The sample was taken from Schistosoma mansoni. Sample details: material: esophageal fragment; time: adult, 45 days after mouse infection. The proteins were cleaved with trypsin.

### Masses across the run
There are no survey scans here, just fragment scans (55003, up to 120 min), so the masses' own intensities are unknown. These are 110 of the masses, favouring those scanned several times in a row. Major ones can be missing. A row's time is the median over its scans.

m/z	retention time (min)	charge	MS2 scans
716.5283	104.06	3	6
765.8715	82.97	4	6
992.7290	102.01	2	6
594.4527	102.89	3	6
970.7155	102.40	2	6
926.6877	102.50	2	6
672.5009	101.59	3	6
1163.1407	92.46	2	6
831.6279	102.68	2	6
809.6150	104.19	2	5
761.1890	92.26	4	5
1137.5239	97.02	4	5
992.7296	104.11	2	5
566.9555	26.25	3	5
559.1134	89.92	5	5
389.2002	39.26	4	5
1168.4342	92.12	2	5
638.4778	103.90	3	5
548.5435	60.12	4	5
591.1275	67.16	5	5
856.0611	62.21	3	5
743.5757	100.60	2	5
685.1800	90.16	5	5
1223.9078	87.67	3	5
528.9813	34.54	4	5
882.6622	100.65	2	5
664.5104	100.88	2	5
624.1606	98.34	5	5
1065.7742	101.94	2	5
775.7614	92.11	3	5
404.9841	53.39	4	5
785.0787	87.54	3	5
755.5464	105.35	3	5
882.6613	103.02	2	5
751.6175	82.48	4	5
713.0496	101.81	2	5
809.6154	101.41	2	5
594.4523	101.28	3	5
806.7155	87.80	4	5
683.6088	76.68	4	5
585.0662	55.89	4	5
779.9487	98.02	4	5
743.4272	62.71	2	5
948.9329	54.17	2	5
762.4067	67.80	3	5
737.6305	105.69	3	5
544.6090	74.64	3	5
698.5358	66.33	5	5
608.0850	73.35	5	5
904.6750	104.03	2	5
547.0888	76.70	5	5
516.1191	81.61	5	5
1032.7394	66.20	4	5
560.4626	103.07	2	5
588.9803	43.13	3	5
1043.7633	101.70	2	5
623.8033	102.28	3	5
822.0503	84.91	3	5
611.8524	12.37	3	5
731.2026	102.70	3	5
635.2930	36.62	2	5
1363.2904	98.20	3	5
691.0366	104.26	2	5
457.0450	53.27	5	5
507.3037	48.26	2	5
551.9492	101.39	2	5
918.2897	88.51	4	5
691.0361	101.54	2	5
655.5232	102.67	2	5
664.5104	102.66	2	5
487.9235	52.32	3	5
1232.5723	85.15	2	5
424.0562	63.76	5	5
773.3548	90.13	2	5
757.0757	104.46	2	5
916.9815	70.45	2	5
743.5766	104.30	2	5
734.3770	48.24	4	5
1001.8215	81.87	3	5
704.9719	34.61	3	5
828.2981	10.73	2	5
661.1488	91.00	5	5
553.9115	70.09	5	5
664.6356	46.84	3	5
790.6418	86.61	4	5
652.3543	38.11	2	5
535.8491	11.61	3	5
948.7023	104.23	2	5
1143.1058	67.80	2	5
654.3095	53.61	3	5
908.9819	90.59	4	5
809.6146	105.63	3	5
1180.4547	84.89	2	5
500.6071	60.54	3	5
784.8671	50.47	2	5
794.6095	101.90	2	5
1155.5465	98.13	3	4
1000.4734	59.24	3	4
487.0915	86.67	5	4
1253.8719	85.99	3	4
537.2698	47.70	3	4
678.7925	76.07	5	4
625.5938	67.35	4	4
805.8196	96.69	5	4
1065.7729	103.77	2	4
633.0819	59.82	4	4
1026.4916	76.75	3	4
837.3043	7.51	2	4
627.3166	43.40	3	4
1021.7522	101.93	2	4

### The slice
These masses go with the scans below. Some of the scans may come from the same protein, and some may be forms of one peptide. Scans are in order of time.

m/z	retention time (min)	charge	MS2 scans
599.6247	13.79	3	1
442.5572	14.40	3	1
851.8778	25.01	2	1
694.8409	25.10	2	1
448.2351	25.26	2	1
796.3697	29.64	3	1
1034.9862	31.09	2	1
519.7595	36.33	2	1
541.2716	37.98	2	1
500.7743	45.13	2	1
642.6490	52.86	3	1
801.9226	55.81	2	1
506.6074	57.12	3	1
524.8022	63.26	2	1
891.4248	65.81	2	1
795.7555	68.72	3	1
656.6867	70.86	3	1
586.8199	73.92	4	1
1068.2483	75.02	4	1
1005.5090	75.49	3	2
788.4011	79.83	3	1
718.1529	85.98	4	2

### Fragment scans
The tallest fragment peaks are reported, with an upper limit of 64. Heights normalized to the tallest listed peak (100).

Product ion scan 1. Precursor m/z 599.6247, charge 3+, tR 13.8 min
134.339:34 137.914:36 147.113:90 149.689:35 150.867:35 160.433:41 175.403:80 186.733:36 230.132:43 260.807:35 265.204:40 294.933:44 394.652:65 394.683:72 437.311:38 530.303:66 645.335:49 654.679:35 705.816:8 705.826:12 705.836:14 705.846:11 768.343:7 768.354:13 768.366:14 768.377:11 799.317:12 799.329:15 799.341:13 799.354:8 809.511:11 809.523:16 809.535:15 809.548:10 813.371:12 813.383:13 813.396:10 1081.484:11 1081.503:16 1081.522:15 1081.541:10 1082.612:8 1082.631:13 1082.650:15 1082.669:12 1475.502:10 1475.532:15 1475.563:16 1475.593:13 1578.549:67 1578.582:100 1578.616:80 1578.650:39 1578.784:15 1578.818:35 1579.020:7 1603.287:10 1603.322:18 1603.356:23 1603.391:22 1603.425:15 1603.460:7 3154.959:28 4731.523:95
What it could be: not identified

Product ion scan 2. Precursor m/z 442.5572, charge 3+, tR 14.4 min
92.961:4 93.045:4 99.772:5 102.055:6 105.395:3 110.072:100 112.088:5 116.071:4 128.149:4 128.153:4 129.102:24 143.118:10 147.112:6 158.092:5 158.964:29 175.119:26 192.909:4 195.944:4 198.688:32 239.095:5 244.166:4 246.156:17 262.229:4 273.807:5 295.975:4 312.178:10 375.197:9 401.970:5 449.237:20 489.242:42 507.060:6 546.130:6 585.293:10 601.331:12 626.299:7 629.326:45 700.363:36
What it could be:
1) LRETEAHNEAR, 99%
Assigned peaks: immonium E = 102.06, immonium H = 110.07, immonium R-17 = 112.09, y1-17 = 158.09, y1 = 175.12, y2 = 246.16, y3 = 375.20, y4 = 489.24, a5 = 601.33, y5 = 626.30, b5 = 629.33, b6 = 700.36

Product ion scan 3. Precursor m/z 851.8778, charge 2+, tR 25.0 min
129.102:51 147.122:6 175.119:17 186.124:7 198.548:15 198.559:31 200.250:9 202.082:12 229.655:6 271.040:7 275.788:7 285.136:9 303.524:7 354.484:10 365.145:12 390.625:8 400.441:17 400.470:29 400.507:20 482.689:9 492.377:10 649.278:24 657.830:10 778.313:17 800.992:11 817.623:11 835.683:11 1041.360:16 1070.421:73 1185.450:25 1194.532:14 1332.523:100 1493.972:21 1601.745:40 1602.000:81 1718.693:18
What it could be:
1) KGGKFDYEEAC[Carbamidomethyl]NER, 99%
Assigned peaks: y1 = 175.12, b2 = 186.12, y5 = 649.28, y6 = 778.31, y8 = 1070.42, y9 = 1185.45, y10 = 1332.52

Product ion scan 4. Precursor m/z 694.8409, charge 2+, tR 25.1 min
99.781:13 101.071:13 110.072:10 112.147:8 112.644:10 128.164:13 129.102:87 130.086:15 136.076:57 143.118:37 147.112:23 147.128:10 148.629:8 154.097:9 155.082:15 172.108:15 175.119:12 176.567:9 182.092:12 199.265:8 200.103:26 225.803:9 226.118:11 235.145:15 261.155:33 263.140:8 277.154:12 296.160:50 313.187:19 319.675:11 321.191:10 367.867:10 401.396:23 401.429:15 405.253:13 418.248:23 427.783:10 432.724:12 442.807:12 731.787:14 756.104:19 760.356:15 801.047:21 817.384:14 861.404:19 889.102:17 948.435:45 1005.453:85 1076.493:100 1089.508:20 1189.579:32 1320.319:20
What it could be:
1) QALAGSTAENAAER, 99%
Assigned peaks: a1 = 101.07, a2 = 172.11, y1 = 175.12, b2-18 = 182.09, b2 = 200.10, b3-17 = 296.16, b3 = 313.19, y7 = 760.36, y8 = 861.40, y9 = 948.44, y10 = 1005.45, y11 = 1076.49, y12 = 1189.58

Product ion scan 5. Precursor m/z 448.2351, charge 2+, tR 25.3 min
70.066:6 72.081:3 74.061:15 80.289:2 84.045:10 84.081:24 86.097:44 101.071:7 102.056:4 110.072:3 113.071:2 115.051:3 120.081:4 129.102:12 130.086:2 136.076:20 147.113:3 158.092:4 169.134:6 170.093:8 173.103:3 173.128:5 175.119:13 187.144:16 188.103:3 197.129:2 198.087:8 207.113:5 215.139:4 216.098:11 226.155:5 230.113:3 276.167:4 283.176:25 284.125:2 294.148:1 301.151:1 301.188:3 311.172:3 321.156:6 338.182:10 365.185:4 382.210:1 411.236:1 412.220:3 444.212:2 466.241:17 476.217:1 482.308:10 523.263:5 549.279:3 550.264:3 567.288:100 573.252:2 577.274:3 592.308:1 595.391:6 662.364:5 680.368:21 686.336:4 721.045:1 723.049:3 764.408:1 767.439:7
What it could be:
1) GGTLTQYR, 99%
Assigned peaks: immonium T = 74.06, immonium Q-17 = 84.05, immonium L/I = 86.10, immonium Q = 101.07, b2 = 115.05, immonium Y = 136.08, y1-17 = 158.09, y1 = 175.12, int. TL-28 = 187.14, a3 = 188.10, int. TL-18 = 197.13, b3-18 = 198.09, int. TL = 215.14, b3 = 216.10, int. TQ = 230.11, b4-18 = 311.17, y2-17 = 321.16, y2 = 338.18, y6-18^2 = 382.21, b5-18 = 412.22, y3 = 466.24, y4-18 = 549.28, y4-17 = 550.26, y4 = 567.29, y5-18 = 662.36, y5 = 680.37
Another precursor seems to contribute: KGDIPPIR/2 at m/z 448.27, with b3 = 301.15, y4 = 482.31, y5 = 595.39, y7 = 767.44

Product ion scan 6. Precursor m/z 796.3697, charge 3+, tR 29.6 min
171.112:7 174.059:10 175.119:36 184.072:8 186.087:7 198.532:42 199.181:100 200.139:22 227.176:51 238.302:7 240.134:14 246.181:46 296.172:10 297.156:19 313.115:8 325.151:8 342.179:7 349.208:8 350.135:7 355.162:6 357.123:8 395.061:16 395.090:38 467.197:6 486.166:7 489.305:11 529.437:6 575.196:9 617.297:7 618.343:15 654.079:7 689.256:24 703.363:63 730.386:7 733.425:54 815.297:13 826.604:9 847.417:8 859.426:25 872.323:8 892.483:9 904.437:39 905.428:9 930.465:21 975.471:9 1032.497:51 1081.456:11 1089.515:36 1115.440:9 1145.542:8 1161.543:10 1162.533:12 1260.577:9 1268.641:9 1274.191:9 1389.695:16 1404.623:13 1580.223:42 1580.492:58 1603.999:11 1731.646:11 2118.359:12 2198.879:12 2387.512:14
What it could be:
1) LLANGVGNDENEEGQNDEKDVK, 90%
Assigned peaks: a2 = 199.18, b2 = 227.18, y2 = 246.18, int. ANGV = 342.18, y4 = 489.31, y5 = 618.34, y7 = 847.42, y8 = 975.47, y9 = 1032.50, y10 = 1161.54, y12 = 1404.62

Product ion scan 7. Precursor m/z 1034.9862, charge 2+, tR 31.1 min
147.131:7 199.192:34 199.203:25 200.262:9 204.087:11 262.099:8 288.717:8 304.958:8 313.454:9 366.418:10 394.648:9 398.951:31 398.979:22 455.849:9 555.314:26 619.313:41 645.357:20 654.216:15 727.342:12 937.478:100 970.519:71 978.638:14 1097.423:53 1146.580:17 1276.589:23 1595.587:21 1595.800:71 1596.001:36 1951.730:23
What it could be: unidentified

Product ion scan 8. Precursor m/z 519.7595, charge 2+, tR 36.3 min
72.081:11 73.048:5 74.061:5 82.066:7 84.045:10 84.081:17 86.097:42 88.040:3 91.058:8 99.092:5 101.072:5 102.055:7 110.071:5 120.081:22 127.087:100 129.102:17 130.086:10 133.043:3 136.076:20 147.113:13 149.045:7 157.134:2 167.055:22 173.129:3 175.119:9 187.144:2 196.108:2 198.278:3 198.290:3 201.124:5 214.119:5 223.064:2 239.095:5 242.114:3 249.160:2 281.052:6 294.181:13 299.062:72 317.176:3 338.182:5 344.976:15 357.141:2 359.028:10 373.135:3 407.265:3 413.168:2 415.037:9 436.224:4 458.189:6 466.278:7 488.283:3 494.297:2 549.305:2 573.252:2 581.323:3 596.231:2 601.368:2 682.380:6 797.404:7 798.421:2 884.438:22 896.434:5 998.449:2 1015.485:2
What it could be:
1) [Carbamidomethyl]-PSDTSSLFK, 90%
Assigned peaks: immonium T = 74.06, immonium K-17 = 84.08, immonium L/I = 86.10, immonium D = 88.04, immonium F = 120.08, a1 = 127.09, y1-18 = 129.10, y1-17 = 130.09, y1 = 147.11, int. SL-28 = 173.13, int. SL = 201.12, a2 = 214.12, b2 = 242.11, y2 = 294.18, b3 = 357.14, y3 = 407.27, b4 = 458.19, y4 = 494.30, y6 = 682.38, y7 = 797.40, y8 = 884.44

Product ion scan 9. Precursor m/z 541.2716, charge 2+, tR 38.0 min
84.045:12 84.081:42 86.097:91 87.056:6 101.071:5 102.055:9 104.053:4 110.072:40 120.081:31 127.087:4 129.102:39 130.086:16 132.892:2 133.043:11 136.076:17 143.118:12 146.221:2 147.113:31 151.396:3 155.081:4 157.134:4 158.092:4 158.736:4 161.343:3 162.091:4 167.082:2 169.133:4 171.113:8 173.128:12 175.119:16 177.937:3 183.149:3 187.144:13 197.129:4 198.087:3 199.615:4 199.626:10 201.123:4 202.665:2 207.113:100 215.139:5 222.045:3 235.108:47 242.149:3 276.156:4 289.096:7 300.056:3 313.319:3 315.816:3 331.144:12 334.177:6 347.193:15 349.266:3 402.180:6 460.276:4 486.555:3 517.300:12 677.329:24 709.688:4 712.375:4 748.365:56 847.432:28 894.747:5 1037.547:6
What it could be:
1) SFVAC[Carbamidomethyl]GLAEK, 99%
Assigned peaks: immonium E-18 = 84.05, immonium K-17 = 84.08, immonium L/I = 86.10, immonium E = 102.06, immonium F = 120.08, y1-18 = 129.10, y1-17 = 130.09, immonium C(cam) = 133.04, int. VA-28 = 143.12, y1 = 147.11, int. VA = 171.11, a2 = 207.11, b2 = 235.11, int. GLA = 242.15, y2 = 276.16, int. AC[Carbamidomethyl]G = 289.10, int. VAC[Carbamidomethyl] = 331.14, b3 = 334.18, y3 = 347.19, int. AC[Carbamidomethyl]GL = 402.18, y4 = 460.28, y5 = 517.30, y6 = 677.33, y7 = 748.37, y8 = 847.43

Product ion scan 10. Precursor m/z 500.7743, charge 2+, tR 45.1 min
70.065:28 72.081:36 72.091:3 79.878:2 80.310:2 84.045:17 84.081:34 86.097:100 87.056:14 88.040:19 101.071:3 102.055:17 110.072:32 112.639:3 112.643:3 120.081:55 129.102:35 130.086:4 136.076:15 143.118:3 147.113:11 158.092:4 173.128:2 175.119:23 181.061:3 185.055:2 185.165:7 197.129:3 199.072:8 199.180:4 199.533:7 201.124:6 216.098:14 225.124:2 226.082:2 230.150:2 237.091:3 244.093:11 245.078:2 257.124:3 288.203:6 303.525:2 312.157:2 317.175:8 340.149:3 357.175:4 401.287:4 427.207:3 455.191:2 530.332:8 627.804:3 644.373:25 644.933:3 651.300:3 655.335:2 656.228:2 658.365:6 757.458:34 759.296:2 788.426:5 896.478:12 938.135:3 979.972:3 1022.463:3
What it could be:
1) NELNELIR, 99%
Assigned peaks: immonium E-18 = 84.05, immonium L/I = 86.10, a1 = 87.06, immonium E = 102.06, y1-17 = 158.09, y1 = 175.12, a2 = 216.10, b2-18 = 226.08, b2 = 244.09, y2 = 288.20, b3-17 = 340.15, b3 = 357.18, y3 = 401.29, y4 = 530.33, y5 = 644.37, y6 = 757.46

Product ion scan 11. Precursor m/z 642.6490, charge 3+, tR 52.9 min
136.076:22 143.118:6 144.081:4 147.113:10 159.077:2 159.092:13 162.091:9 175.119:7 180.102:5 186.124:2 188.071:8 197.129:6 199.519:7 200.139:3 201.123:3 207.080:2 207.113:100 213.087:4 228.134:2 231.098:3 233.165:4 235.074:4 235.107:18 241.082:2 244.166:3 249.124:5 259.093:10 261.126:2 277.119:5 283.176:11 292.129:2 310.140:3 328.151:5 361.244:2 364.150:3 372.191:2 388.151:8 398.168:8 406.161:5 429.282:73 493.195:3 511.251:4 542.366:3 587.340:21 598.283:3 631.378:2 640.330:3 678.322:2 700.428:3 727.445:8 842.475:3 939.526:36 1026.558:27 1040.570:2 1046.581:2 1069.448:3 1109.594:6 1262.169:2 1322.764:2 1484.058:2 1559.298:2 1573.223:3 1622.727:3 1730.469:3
What it could be:
1) SFEEFLM[Oxidation]SPDANIPGKK, 99%
Assigned peaks: y1 = 147.11, int. GK = 186.12, int. NI-28 = 200.14, int. M[Oxidation]S-28 = 207.08, a2 = 207.11, int. PD = 213.09, int. NI = 228.13, int. EE-28 = 231.10, int. M[Oxidation]S = 235.07, b2 = 235.11, int. EE-18 = 241.08, int. FE-28 = 249.12, int. EE = 259.09, int. LM[Oxidation] = 261.13, int. FE = 277.12, int. PGK = 283.18, b3 = 364.15, int. FEE-18 = 388.15, int. PDAN = 398.17, int. FEE = 406.16, y4 = 429.28, b4 = 493.20, int. PDANI = 511.25, y5 = 542.37, y7 = 727.45, y8 = 842.48, y9 = 939.53, y10 = 1026.56, y11-64 = 1109.59
Another precursor seems to contribute: KVNPSHNIVGWYATGNEIPETLK/4 at m/z 642.59, with y3 = 361.24, y5 = 587.34, y6 = 700.43, b10 = 1046.58

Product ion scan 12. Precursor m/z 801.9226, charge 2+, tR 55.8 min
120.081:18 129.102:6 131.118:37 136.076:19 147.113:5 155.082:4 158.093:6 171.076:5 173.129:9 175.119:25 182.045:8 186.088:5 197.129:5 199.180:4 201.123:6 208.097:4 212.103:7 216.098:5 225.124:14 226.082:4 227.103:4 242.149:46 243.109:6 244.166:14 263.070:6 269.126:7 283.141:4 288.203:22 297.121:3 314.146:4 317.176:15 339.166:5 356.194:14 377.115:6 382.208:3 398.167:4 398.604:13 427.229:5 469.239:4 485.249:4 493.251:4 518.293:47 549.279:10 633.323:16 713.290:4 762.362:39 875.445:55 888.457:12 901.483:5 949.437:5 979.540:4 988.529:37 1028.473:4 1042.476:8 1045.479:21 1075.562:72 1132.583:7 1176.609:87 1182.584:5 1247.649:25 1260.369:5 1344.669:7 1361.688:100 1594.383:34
What it could be:
1) LQNATSLLEDTELR, 99%
Assigned peaks: y1-17 = 158.09, int. SL-28 = 173.13, y1 = 175.12, int. NA = 186.09, int. SL = 201.12, b2-17 = 225.12, b2 = 242.15, int. QN = 243.11, y2 = 288.20, int. QNA = 314.15, b3-17 = 339.17, b3 = 356.19, b4 = 427.23, y4 = 518.29, y5 = 633.32, y6 = 762.36, y7 = 875.45, y8 = 988.53, y9 = 1075.56, y10 = 1176.61, y11 = 1247.65, y12-17 = 1344.67, y12 = 1361.69

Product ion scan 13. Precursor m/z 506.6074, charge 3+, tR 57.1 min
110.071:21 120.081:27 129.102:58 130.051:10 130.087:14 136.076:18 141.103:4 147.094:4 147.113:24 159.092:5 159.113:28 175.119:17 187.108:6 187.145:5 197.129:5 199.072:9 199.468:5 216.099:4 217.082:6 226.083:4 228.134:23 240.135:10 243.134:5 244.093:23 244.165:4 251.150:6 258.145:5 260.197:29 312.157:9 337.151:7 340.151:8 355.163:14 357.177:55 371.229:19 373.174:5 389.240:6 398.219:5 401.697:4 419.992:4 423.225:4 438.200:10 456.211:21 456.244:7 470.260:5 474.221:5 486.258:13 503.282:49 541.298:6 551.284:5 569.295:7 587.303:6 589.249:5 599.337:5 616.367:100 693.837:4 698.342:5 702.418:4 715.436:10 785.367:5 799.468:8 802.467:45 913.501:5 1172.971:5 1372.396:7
What it could be:
1) EKDTLESVLNEIK, 99%
Assigned peaks: y1-18 = 129.10, y1-17 = 130.09, y1 = 147.11, int. SV-28 = 159.11, int. SV = 187.11, int. DT-18 = 199.07, int. NE-28 = 216.10, int. DT = 217.08, int. NE-18 = 226.08, int. LN = 228.13, b2-18 = 240.14, int. LE = 243.13, int. NE = 244.09, b2 = 258.15, y2 = 260.20, b3-18 = 355.16, int. LNE = 357.18, y3-18 = 371.23, b3 = 373.17, y3 = 389.24, b4-18 = 456.21, int. VLNE = 456.24, int. LNEI = 470.26, b4 = 474.22, y4-17 = 486.26, y4 = 503.28, b5-18 = 569.30, b5 = 587.30, y5-17 = 599.34, y5 = 616.37, b6-18 = 698.34, y6 = 715.44, b7-18 = 785.37, y7 = 802.47, y8-18 = 913.50

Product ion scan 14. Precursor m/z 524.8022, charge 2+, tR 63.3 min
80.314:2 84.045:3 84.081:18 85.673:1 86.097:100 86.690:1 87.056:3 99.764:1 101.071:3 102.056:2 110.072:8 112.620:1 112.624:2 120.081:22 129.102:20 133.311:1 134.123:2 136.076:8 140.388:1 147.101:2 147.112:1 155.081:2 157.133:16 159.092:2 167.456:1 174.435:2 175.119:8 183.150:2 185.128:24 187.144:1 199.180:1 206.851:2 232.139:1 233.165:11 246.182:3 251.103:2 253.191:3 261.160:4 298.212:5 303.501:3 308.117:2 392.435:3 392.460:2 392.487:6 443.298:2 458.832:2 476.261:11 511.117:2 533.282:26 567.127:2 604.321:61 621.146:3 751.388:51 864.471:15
What it could be:
1) LALFAGPFGR, 99%
Assigned peaks: immonium L/I = 86.10, immonium F = 120.08, int. GP = 155.08, a2 = 157.13, y1 = 175.12, b2 = 185.13, y2 = 232.14, int. LF-28 = 233.17, int. LF = 261.16, b3 = 298.21, y4 = 476.26, y5 = 533.28, y6 = 604.32, y7 = 751.39, y8 = 864.47

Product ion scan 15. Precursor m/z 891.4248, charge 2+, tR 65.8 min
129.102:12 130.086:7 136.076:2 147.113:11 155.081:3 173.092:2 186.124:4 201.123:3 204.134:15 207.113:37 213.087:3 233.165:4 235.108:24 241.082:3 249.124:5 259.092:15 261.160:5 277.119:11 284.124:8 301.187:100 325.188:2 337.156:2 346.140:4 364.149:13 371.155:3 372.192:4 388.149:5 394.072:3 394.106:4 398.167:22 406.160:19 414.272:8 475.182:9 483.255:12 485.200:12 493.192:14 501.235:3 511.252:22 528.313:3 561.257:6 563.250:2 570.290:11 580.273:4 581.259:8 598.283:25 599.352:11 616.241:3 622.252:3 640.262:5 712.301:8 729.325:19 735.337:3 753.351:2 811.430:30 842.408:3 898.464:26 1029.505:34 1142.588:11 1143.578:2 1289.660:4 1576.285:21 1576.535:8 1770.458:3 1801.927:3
Relative to scan 11, this peptide measures about 144.09 Da lighter. Shared peaks include scan 11's b2, b3, b4 and y1.
What it could be:
1) SFEEFLMSPDANIPGK, 99%
Assigned peaks: y1-18 = 129.10, y1-17 = 130.09, y1 = 147.11, int. PG = 155.08, y2-18 = 186.12, y2 = 204.13, a2 = 207.11, int. PD = 213.09, int. FL-28 = 233.17, b2 = 235.11, int. EE-18 = 241.08, int. FE-28 = 249.12, int. EE = 259.09, int. FL = 261.16, int. FE = 277.12, int. PDA = 284.12, y3 = 301.19, int. NIP = 325.19, b3-18 = 346.14, b3 = 364.15, int. SPDA = 371.16, int. FEE-18 = 388.15, int. PDAN = 398.17, int. FEE = 406.16, y4 = 414.27, b4-18 = 475.18, b4 = 493.19, int. PDANI = 511.25, y5 = 528.31, y6 = 599.35, b5-18 = 622.25, b5 = 640.26, b6-18 = 735.34, b6 = 753.35, y8 = 811.43, y9 = 898.46, y10 = 1029.51, y11 = 1142.59, y12 = 1289.66

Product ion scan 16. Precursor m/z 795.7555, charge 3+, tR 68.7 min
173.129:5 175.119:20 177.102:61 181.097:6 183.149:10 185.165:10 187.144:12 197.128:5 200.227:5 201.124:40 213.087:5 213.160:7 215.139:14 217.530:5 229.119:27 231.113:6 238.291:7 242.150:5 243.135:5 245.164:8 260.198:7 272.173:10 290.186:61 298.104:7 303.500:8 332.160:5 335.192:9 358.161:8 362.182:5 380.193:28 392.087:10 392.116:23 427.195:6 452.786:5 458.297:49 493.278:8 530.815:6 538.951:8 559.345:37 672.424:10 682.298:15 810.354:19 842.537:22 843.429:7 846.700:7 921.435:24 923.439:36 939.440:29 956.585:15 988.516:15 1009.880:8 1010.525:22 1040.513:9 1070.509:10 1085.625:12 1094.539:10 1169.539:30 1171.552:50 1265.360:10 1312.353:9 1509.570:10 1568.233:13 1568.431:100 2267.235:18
What it could be:
1) KYQQVNVQILTFLQSC[Carbamidomethyl]YPR, 90%
Assigned peaks: y1 = 175.12, y2 = 272.17, y5 = 682.30, y6 = 810.35, b7-17 = 843.43, y7 = 923.44, b8 = 988.52, y8 = 1070.51, y9 = 1171.55

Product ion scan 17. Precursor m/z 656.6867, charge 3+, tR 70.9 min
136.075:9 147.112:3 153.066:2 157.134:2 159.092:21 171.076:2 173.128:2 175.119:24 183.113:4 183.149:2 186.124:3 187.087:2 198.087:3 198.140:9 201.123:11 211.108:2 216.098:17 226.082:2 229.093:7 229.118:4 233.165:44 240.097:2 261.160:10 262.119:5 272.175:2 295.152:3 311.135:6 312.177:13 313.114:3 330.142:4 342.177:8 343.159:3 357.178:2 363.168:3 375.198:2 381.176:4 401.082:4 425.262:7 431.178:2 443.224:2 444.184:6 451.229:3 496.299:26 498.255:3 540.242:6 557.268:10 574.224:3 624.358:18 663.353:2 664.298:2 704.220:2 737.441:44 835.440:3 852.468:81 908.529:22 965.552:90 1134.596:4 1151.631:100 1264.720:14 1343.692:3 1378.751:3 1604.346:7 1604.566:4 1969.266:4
What it could be:
1) IFNTNNLWIDLQALHR, 99%
Assigned peaks: immonium W = 159.09, y1 = 175.12, int. NT-18 = 198.09, int. ID-28 = 201.12, int. NT = 216.10, int. NN = 229.09, int. ID = 229.12, a2 = 233.17, b2 = 261.16, int. FN = 262.12, y2-17 = 295.15, y2 = 312.18, int. NTN = 330.14, int. NNL = 342.18, int. DLQ = 357.18, int. FNT = 363.17, b3 = 375.20, y3 = 425.26, int. TNNL = 443.22, int. NTNN = 444.18, y4 = 496.30, y5 = 624.36, y6 = 737.44, y7-17 = 835.44, y7 = 852.47, y8 = 965.55, y9-17 = 1134.60, y9 = 1151.63, y10 = 1264.72, y11 = 1378.75

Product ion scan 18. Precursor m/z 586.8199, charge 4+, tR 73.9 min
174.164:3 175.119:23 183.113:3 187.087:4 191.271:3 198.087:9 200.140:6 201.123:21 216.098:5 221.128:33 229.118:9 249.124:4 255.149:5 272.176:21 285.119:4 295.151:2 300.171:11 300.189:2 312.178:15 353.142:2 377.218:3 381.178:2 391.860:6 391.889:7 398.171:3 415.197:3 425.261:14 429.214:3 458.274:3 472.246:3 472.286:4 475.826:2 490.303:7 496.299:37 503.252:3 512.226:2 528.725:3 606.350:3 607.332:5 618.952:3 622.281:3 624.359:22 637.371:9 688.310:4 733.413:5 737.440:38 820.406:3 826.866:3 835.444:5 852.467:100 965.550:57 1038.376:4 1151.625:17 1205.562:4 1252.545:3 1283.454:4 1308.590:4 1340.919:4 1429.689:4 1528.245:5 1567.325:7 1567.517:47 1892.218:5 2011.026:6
Relative to scan 17, this peptide measures about 376.21 Da heavier. Shared peaks include scan 17's y1, y2, y3, y4, y5, y6, y8 and y9. Shifted by that mass: that scan's b2 to 637.37 (b5 here).
What it could be:
1) TFKIFNTNNLWIDLQALHR, 99%
Assigned peaks: y1 = 175.12, int. NT-18 = 198.09, int. ID-28 = 201.12, int. NT = 216.10, a2 = 221.13, int. ID = 229.12, b2 = 249.12, int. LW-28 = 272.18, y2-17 = 295.15, int. LW = 300.17, y2 = 312.18, b3 = 377.22, int. WID = 415.20, y3 = 425.26, b4-18 = 472.29, b4 = 490.30, y4 = 496.30, y5-17 = 607.33, y5 = 624.36, b5 = 637.37, y6 = 737.44, b7-17 = 835.44, b7 = 852.47, y8 = 965.55, y9 = 1151.63

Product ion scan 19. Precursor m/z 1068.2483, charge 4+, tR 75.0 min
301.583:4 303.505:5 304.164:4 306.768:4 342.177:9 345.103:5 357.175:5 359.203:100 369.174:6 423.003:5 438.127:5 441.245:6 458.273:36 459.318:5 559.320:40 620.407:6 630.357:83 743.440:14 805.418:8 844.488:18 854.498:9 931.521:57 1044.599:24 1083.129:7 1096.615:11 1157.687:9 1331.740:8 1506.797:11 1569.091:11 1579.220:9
What it could be:
1) AVDDNSNFPTSVHPANFEGDFTNFNNSSSLLSTLATVPSR, 90%
Assigned peaks: y3-17 = 342.18, int. DDN = 345.10, y3 = 359.20, y4-17 = 441.25, y4 = 458.27, y5 = 559.32, y6 = 630.36, y7 = 743.44, y8 = 844.49, y9 = 931.52, y10 = 1044.60, y11 = 1157.69, y13 = 1331.74

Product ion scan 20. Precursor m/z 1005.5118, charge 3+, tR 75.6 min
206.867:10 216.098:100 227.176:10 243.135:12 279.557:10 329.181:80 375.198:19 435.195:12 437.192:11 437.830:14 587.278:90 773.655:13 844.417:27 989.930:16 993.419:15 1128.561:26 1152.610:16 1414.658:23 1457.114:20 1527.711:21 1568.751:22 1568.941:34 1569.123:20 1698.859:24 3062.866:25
What it could be:
1) SQLLEVLEQYNGLLNGDGNIKEPDEAR, 90%
Assigned peaks: b2 = 216.10, int. LL = 227.18, int. LE = 243.14, b3 = 329.18, y3 = 375.20, y5 = 587.28, y7 = 844.42, y10 = 1128.56, y13 = 1414.66

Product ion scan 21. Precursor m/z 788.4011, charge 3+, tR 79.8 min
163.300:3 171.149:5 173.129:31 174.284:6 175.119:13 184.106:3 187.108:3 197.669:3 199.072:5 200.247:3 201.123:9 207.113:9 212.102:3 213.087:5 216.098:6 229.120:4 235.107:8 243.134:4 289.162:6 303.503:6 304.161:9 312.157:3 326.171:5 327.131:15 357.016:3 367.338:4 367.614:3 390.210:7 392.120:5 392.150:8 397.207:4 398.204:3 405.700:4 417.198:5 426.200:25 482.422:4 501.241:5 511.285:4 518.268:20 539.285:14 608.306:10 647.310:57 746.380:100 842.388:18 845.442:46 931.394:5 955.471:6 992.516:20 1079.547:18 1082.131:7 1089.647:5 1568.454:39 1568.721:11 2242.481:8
What it could be:
1) SLPDNVLTSDLESFVVEQTNR, 90%
Assigned peaks: a2 = 173.13, y1 = 175.12, b2 = 201.12, int. SF-28 = 207.11, int. PD = 213.09, int. TN = 216.10, int. DL = 229.12, int. SF = 235.11, int. LE = 243.13, y2 = 289.16, int. LPD = 326.17, int. PDN = 327.13, y3 = 390.21, int. LTSD = 417.20, int. PDNV = 426.20, y4-17 = 501.24, y4 = 518.27, int. PDNVL = 539.29, b6-18 = 608.31, y5 = 647.31, y6 = 746.38, y7 = 845.44, y8 = 992.52, y9 = 1079.55

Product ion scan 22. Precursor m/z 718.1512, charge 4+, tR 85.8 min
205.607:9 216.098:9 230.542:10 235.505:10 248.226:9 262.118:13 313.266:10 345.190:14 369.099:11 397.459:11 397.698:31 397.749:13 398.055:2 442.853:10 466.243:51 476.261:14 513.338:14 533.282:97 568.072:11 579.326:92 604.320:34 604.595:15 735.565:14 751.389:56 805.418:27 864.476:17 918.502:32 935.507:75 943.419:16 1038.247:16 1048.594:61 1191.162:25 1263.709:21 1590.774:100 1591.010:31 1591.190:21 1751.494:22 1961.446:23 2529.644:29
Against scan 14, this peptide measures about 1820.99 Da heavier. Shared peaks include that scan's y4, y5, y6, y7 and y8.
What it could be:
1) SQIHIPELFNAGVSLSKLALFAGPFGR, 99%
Assigned peaks: b2 = 216.10, int. FN = 262.12, b4 = 466.24, y4 = 476.26, y5 = 533.28, b5 = 579.33, y6 = 604.32, y7 = 751.39, b7 = 805.42, y8 = 864.48, b8 = 918.50, y9 = 935.51, y10 = 1048.59, y12 = 1263.71

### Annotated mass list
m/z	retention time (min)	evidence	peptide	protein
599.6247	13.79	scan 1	unassigned	-
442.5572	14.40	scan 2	LRETEAHNEAR	Smp_127450 (A0A3Q0KL86)
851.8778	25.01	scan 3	KGGKFDYEEAC[Carbamidomethyl]NER	Dimethylargininase (A0A5K4F1Q9)
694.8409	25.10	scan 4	QALAGSTAENAAER	Smp_127450 (A0A3Q0KL86)
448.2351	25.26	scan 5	GGTLTQYR	UTP--glucose-1-phosphate uridylyltransferase (A0A3Q0KM39)
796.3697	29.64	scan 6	LLANGVGNDENEEGQNDEKDVK	Smp_127450 (A0A3Q0KL86)
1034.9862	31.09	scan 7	unassigned	-
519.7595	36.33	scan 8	[Carbamidomethyl]-PSDTSSLFK	UTP--glucose-1-phosphate uridylyltransferase (A0A3Q0KM39)
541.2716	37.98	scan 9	SFVAC[Carbamidomethyl]GLAEK	UTP--glucose-1-phosphate uridylyltransferase (A0A3Q0KM39)
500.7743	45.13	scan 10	NELNELIR	Epidermal growth factor receptor substrate 15-like 1 (A0A3Q0KST7)
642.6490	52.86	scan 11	SFEEFLM[Oxidation]SPDANIPGKK	Dimethylargininase (A0A5K4F1Q9)
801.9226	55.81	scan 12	LQNATSLLEDTELR	Smp_127450 (A0A3Q0KL86)
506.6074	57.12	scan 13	EKDTLESVLNEIK	Epidermal growth factor receptor substrate 15-like 1 (A0A3Q0KST7)
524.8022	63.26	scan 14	LALFAGPFGR	Dimethylargininase (A0A5K4F1Q9)
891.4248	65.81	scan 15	SFEEFLMSPDANIPGK	Dimethylargininase (A0A5K4F1Q9)
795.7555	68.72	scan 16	KYQQVNVQILTFLQSC[Carbamidomethyl]YPR	UTP--glucose-1-phosphate uridylyltransferase (A0A3Q0KM39)
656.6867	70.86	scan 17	IFNTNNLWIDLQALHR	UTP--glucose-1-phosphate uridylyltransferase (A0A3Q0KM39)
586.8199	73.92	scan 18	TFKIFNTNNLWIDLQALHR	UTP--glucose-1-phosphate uridylyltransferase (A0A3Q0KM39)
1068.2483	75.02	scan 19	AVDDNSNFPTSVHPANFEGDFTNFNNSSSLLSTLATVPSR	Epidermal growth factor receptor substrate 15-like 1 (A0A3Q0KST7)
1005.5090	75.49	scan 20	SQLLEVLEQYNGLLNGDGNIKEPDEAR	Epidermal growth factor receptor substrate 15-like 1 (A0A3Q0KST7)
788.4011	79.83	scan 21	SLPDNVLTSDLESFVVEQTNR	Apoptosis inhibitor, putative (G4LV39)
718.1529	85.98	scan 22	SQIHIPELFNAGVSLSKLALFAGPFGR	Dimethylargininase (A0A5K4F1Q9)

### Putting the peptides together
- Scans 2, 4, 6 and 12: 4 peptides of Smp_127450 (A0A3Q0KL86). These scans cover residues 666-687, 963-976, 1045-1058 and 1065-1075 of its 1322 residues.
- Scans 3, 11, 14, 15 and 22: 5 peptides of Dimethylargininase (A0A5K4F1Q9). These scans cover residues 16-45 and 252-278 of its 287 residues.
- Scans 5, 8, 9, 16, 17 and 18: 6 peptides of UTP--glucose-1-phosphate uridylyltransferase (A0A3Q0KM39). These scans cover residues 2-10, 168-186, 232-241, 298-305 and 329-347 of its 514 residues.
- Scans 10, 13, 19 and 20: 4 peptides of Epidermal growth factor receptor substrate 15-like 1 (A0A3Q0KST7). These scans cover residues 364-376, 412-419, 464-490 and 741-780 of its 894 residues.